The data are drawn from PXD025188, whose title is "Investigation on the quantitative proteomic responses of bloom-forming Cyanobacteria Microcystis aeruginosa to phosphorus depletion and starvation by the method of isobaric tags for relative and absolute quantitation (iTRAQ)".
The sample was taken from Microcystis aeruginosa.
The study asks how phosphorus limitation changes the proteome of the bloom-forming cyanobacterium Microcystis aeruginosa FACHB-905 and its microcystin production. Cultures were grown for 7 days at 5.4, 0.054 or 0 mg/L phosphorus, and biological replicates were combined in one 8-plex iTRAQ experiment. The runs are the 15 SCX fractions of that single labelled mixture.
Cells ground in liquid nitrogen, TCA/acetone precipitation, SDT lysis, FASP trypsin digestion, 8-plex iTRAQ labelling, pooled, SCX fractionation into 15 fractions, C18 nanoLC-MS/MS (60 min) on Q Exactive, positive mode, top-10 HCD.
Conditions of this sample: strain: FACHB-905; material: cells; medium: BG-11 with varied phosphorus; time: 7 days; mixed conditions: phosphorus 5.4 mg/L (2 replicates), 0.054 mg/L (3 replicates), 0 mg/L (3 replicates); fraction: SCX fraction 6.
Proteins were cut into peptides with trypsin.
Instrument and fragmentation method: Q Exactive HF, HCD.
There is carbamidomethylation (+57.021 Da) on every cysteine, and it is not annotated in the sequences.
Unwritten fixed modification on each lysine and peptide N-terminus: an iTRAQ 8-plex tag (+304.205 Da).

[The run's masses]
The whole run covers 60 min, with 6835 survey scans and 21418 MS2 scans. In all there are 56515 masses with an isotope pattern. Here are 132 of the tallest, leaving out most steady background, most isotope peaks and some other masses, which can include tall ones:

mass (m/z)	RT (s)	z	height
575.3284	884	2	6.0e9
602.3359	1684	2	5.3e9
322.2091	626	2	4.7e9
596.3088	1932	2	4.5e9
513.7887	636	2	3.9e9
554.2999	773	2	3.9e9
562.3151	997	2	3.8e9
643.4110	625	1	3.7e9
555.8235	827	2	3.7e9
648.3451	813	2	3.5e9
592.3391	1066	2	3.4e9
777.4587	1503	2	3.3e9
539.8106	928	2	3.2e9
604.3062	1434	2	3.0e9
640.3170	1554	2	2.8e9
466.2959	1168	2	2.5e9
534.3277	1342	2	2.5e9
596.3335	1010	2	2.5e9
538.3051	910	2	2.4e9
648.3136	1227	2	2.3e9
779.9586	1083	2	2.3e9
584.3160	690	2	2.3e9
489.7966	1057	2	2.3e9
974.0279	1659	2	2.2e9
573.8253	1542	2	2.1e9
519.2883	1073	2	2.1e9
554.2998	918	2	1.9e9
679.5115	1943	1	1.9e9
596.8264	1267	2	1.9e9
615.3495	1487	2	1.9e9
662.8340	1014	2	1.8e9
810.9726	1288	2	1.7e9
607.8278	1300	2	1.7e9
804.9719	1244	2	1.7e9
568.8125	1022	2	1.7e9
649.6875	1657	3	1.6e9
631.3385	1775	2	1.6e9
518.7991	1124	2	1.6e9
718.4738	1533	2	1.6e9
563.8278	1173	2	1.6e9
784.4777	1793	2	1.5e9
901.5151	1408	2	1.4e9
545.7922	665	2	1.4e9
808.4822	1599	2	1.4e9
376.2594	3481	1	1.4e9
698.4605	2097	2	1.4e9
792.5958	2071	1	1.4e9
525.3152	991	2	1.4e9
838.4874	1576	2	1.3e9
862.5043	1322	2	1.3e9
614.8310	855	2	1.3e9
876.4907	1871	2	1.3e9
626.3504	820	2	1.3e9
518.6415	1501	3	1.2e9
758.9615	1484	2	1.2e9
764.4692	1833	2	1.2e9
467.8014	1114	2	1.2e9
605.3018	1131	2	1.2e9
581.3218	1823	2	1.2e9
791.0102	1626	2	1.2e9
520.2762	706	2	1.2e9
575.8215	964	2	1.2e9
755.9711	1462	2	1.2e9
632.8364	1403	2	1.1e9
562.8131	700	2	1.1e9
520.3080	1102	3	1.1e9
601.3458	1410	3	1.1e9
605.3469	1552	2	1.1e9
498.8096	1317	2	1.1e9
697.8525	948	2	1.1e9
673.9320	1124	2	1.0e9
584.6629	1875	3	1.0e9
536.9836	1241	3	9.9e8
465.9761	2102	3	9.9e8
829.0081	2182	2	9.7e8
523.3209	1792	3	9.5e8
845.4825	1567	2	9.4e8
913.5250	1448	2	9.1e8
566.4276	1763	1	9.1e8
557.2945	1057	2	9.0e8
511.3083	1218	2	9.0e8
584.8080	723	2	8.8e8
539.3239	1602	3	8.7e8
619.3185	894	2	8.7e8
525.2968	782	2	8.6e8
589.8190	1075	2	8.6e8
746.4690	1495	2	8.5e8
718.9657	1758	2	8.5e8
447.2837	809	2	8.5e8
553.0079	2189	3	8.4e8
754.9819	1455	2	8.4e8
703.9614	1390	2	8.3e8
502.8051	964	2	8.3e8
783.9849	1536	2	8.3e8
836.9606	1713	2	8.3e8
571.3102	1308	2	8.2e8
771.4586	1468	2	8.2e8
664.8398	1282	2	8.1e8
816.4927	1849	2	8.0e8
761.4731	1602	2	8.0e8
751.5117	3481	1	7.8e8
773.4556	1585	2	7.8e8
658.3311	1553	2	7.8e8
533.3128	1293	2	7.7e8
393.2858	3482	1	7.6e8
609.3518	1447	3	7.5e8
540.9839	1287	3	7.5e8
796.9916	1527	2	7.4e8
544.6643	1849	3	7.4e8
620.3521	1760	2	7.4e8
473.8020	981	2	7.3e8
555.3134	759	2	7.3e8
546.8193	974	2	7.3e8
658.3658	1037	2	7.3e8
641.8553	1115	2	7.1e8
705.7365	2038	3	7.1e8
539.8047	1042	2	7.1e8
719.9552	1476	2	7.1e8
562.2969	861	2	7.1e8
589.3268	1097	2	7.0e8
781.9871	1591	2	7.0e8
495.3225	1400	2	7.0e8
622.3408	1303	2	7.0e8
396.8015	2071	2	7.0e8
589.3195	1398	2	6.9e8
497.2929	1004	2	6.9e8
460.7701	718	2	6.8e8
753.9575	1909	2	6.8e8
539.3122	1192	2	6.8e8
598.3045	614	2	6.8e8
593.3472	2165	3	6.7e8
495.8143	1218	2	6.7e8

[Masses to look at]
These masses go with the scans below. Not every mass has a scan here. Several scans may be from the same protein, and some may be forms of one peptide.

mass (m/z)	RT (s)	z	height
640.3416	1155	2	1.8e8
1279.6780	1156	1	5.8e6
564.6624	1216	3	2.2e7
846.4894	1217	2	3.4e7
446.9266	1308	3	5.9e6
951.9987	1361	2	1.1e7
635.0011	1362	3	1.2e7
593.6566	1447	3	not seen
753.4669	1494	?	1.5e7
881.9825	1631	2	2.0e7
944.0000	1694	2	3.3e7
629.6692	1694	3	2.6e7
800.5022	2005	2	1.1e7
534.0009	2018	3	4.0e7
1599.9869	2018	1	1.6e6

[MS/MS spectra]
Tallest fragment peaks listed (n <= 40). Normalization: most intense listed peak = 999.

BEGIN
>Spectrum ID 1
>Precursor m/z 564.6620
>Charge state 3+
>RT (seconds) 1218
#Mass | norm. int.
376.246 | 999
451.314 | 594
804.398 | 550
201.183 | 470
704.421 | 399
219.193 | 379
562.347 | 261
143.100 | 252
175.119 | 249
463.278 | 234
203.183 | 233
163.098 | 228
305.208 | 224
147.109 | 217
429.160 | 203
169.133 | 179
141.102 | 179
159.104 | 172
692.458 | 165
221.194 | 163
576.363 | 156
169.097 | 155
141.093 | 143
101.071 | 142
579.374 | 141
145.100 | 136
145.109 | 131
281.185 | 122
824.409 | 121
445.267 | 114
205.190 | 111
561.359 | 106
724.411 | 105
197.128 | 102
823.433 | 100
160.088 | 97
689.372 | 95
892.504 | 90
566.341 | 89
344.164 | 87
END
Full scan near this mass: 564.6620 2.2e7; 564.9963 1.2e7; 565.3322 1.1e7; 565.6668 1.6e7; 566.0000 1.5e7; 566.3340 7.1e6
Call: APTDDPVIQK
How sure: confident
Annotated peaks: 451.314 = y(1) | 579.374 = y(2) | 692.458 = y(3) | 376.246 = b(1) | 689.372 = b(4) | 804.398 = b(5) | 561.359 = y(2)-H2O | 562.347 = y(2)-NH3 | 429.160 = PTDD internal | 101.071 = Imm-Q | 305.208 = whole tag

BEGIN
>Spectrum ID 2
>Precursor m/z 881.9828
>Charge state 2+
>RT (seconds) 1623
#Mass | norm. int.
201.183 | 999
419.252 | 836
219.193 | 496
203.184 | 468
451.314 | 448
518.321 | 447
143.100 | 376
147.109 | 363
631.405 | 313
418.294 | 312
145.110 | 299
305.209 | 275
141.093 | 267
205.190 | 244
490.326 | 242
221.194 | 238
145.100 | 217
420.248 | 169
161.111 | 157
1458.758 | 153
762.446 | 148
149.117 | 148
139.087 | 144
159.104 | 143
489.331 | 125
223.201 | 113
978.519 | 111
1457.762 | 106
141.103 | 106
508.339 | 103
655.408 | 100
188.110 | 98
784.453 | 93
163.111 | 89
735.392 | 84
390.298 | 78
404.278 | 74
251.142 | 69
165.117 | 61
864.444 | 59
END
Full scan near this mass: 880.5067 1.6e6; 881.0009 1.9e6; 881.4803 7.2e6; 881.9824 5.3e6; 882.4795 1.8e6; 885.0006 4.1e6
Call: NVLMTDEGFK at M+1
How sure: confident
Annotated peaks: 451.314 = y(1) | 655.408 = y(3) | 784.453 = y(4) | 419.252 = b(1) | 518.321 = b(2) | 631.405 = b(3) | 762.446 = b(4) | 978.519 = b(6) | 490.326 = a(2) | 305.209 = whole tag

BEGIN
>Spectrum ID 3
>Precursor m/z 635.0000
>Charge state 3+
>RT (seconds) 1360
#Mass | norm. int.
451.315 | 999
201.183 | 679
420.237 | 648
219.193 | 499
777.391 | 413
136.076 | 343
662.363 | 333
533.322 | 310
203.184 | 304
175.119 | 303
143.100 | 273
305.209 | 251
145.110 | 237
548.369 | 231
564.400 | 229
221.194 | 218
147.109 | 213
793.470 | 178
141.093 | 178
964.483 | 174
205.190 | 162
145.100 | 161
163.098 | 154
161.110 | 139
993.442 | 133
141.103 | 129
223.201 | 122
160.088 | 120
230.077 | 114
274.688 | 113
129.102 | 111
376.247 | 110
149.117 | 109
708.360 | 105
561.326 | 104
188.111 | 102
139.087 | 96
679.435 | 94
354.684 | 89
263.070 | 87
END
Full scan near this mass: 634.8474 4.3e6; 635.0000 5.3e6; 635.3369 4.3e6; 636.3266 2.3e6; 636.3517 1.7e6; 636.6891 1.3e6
Call: DVEEM(ox)SVNDIK
How sure: confident
Annotated peaks: 451.315 = y(1) | 564.400 = y(2) | 679.435 = y(3) | 793.470 = y(4) | 420.237 = b(1) | 777.391 = b(4) | 993.442 = b(6)-H2O | 305.209 = whole tag

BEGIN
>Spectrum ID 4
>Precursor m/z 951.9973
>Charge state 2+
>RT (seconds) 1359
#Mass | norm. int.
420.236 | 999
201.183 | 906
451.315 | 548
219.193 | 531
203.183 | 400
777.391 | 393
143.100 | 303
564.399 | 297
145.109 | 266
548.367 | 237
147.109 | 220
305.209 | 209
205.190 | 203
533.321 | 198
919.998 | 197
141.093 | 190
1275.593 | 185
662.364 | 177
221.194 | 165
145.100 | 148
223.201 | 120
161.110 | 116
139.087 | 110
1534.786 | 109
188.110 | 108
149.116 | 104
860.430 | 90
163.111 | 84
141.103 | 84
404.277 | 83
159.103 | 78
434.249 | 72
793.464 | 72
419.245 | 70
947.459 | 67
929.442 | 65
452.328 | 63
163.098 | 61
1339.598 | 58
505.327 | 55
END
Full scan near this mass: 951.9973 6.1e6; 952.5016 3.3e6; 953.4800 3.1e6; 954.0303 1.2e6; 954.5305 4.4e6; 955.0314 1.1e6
Same neutral mass as scan 3, in a different charge state and at about the same time. The peaks in common include scan 3's b(1), b(4), y(1), y(2) and y(4).
Call: DVEEM(ox)SVNDIK
How sure: confident
Annotated peaks: 451.315 = y(1) | 564.399 = y(2) | 793.464 = y(4) | 420.236 = b(1) | 777.391 = b(4) | 1339.598 = b(9) | 860.430 = b(5)-CH4SO | 947.459 = b(6)-CH4SO | 1275.593 = b(9)-CH4SO | 919.998 = p-CH4SO++ | 305.209 = whole tag

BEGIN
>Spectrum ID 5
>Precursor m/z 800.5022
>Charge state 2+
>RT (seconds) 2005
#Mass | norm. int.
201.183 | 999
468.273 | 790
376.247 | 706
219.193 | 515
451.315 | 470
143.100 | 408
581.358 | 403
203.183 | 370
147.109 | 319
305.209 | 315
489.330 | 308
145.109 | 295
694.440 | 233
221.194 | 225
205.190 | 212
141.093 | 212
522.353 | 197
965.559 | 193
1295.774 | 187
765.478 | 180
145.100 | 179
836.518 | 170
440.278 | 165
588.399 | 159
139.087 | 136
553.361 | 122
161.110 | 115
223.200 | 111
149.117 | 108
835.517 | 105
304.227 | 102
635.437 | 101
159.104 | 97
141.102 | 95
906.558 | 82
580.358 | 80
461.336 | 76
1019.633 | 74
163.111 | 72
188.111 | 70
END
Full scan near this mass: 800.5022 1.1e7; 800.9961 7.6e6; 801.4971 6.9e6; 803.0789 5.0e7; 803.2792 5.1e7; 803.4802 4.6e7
Call: YILAAEIAK
How sure: probable
Annotated peaks: 451.315 = y(1) | 522.353 = y(2) | 635.437 = y(3) | 835.517 = y(5) | 906.558 = y(6) | 1019.633 = y(7) | 468.273 = b(1) | 581.358 = b(2) | 694.440 = b(3) | 765.478 = b(4) | 836.518 = b(5) | 965.559 = b(6) | 440.278 = a(1) | 553.361 = a(2) | 305.209 = whole tag

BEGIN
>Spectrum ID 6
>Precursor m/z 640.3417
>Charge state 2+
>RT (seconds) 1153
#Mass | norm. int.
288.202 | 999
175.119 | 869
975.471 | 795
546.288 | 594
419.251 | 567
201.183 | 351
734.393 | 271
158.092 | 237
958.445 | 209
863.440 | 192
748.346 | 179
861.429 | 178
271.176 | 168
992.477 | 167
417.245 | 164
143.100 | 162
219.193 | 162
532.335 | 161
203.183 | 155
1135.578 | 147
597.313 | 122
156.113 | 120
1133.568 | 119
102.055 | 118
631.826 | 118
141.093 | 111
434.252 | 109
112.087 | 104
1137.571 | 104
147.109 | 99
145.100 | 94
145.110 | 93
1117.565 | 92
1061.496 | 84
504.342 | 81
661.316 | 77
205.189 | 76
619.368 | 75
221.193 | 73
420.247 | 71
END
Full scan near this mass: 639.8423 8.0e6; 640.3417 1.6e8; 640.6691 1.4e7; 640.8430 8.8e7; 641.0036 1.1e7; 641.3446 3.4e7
Call: NLSDEELR
How sure: confident
Annotated peaks: 175.119 = y(1) | 288.202 = y(2) | 417.245 = y(3) | 546.288 = y(4) | 661.316 = y(5) | 748.346 = y(6) | 861.429 = y(7) | 419.251 = b(1) | 532.335 = b(2) | 619.368 = b(3) | 734.393 = b(4) | 863.440 = b(5) | 992.477 = b(6) | 158.092 = y(1)-NH3 | 271.176 = y(2)-NH3 | 504.342 = a(2) | 631.826 = p-NH3++ | 102.055 = Imm-E | 112.087 = Imm-R-NH3

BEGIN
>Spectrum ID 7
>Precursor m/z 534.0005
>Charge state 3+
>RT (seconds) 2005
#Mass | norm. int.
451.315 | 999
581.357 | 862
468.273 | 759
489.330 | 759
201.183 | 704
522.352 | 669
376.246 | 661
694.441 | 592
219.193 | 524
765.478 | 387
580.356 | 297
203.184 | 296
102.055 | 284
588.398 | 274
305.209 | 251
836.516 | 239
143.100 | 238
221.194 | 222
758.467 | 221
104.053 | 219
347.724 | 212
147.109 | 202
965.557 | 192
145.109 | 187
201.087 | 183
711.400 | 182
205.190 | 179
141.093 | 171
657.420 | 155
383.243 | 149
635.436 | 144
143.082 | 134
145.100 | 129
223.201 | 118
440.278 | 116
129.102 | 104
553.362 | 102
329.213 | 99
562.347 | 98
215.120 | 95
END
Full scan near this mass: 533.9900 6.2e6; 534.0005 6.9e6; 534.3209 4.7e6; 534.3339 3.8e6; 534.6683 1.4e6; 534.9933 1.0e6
Same neutral mass as scan 5, at another charge and at about the same time. Shared peaks include that scan's b(2), b(3), b(4), b(5), b(6), y(1), y(2) and y(3).
Call: YILAAEIAK
How sure: confident
Annotated peaks: 451.315 = y(1) | 522.352 = y(2) | 635.436 = y(3) | 468.273 = b(1) | 581.357 = b(2) | 694.441 = b(3) | 765.478 = b(4) | 836.516 = b(5) | 965.557 = b(6) | 440.278 = a(1) | 553.362 = a(2) | 143.082 = AA internal | 201.087 = AE internal | 102.055 = Imm-E | 305.209 = whole tag

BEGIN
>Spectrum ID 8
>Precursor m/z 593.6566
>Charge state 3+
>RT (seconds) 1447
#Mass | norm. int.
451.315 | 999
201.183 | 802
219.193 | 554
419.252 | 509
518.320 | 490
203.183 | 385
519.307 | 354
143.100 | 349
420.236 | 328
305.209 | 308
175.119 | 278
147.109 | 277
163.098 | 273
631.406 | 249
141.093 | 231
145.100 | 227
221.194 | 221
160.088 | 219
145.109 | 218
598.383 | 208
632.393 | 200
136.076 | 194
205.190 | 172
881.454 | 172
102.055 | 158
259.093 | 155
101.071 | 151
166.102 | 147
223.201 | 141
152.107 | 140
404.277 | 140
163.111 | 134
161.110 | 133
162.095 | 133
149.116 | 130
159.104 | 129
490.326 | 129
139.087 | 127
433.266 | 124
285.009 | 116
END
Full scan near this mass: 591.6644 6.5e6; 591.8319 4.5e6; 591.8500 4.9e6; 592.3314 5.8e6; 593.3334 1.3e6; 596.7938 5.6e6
Call: NVLM(ox)TDEGFK at M+1
How sure: confident
Annotated peaks: 451.315 = y(1) | 598.383 = y(2) | 419.252 = b(1) | 518.320 = b(2) | 631.406 = b(3) | 881.454 = y(5)-H2O | 490.326 = a(2) | 102.055 = Imm-E | 305.209 = whole tag

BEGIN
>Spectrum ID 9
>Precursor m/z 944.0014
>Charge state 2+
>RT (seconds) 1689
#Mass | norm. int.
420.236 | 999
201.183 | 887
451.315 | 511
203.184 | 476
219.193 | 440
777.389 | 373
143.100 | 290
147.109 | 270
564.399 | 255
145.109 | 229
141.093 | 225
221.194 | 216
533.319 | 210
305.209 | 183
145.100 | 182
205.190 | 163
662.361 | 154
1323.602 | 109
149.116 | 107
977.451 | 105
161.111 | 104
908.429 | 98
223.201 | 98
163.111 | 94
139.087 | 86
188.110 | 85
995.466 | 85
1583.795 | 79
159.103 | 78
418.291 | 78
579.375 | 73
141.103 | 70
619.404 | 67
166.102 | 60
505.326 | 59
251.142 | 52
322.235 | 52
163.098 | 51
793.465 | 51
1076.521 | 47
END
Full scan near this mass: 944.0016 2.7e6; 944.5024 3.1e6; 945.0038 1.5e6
Against scan 3, this peptide measures about 15.99 Da lighter. Shared peaks include scan 3's b(1), b(4), y(1), y(2) and y(4).
Call: DVEEMSVNDIK
How sure: confident
Annotated peaks: 451.315 = y(1) | 564.399 = y(2) | 793.465 = y(4) | 420.236 = b(1) | 777.389 = b(4) | 908.429 = b(5) | 995.466 = b(6) | 1323.602 = b(9) | 977.451 = b(6)-H2O | 1076.521 = b(7)-H2O | 305.209 = whole tag

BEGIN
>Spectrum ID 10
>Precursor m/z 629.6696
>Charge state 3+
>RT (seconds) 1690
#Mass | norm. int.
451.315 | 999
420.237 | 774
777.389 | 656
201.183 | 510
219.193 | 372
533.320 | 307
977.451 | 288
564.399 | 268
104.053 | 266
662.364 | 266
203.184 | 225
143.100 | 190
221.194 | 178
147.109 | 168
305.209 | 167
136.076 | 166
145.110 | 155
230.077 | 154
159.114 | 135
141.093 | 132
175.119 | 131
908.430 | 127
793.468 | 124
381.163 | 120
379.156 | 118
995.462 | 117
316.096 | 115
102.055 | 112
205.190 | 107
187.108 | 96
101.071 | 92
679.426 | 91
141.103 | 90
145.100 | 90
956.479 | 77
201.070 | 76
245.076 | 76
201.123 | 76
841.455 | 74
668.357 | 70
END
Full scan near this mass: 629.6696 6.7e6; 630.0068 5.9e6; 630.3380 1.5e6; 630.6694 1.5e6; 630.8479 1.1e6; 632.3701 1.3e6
Same neutral mass as scan 9, at another charge and at about the same time. Recurring here: that scan's b(1), b(4), b(5), b(6), y(1), y(2) and y(4).
Call: DVEEMSVNDIK
How sure: confident
Annotated peaks: 451.315 = y(1) | 564.399 = y(2) | 679.426 = y(3) | 793.468 = y(4) | 420.237 = b(1) | 777.389 = b(4) | 908.430 = b(5) | 995.462 = b(6) | 977.451 = b(6)-H2O | 187.108 = SV internal | 230.077 = ND internal | 102.055 = Imm-E | 104.053 = Imm-M | 305.209 = whole tag

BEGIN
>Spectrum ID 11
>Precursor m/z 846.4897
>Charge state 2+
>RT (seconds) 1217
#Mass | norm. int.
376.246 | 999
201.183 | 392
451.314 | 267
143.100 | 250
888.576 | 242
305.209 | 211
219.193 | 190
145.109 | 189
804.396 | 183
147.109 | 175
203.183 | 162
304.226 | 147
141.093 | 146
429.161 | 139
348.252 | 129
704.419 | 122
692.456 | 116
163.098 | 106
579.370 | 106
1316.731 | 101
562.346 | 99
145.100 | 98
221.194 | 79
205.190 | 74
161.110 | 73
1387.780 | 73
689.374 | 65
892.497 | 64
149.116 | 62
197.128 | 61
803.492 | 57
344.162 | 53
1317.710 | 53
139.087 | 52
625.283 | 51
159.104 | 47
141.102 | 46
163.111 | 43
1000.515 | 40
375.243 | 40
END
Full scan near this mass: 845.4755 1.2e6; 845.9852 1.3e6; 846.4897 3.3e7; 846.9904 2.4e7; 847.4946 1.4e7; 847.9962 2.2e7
Same neutral mass as scan 1, at another charge and at about the same time. The peaks in common include scan 1's b(1), b(4), b(5), y(1), y(2) and y(3).
Call: APTDDPVIQK
How sure: confident
Annotated peaks: 451.314 = y(1) | 579.370 = y(2) | 692.456 = y(3) | 888.576 = y(5) | 1316.731 = y(9) | 376.246 = b(1) | 689.374 = b(4) | 804.396 = b(5) | 1000.515 = b(7) | 562.346 = y(2)-NH3 | 348.252 = a(1) | 197.128 = PV internal | 429.161 = PTDD internal | 305.209 = whole tag

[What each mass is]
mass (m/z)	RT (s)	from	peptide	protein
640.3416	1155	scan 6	NLSDEELR	secA
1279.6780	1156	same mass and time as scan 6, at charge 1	NLSDEELR	secA
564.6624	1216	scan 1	APTDDPVIQK	secA
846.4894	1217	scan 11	APTDDPVIQK	secA
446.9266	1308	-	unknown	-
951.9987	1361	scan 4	DVEEM(ox)SVNDIK	secA
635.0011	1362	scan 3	DVEEM(ox)SVNDIK	secA
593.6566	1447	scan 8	NVLM(ox)TDEGFK at M+1	secA
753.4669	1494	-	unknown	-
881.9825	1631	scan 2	NVLMTDEGFK at M+1	secA
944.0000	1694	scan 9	DVEEMSVNDIK	secA
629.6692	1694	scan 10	DVEEMSVNDIK	secA
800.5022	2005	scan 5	YILAAEIAK	secA
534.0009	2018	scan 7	YILAAEIAK	secA
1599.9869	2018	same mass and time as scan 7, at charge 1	YILAAEIAK	secA

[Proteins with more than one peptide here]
- Scans 1, 2, 3, 4, 5, 6, 7, 8, 9, 10 and 11: 5 peptides of Protein translocase subunit SecA (secA, B0JLJ4). These scans cover residues 33-40, 239-247, 269-278, 611-620 and 819-829 of its 938 residues.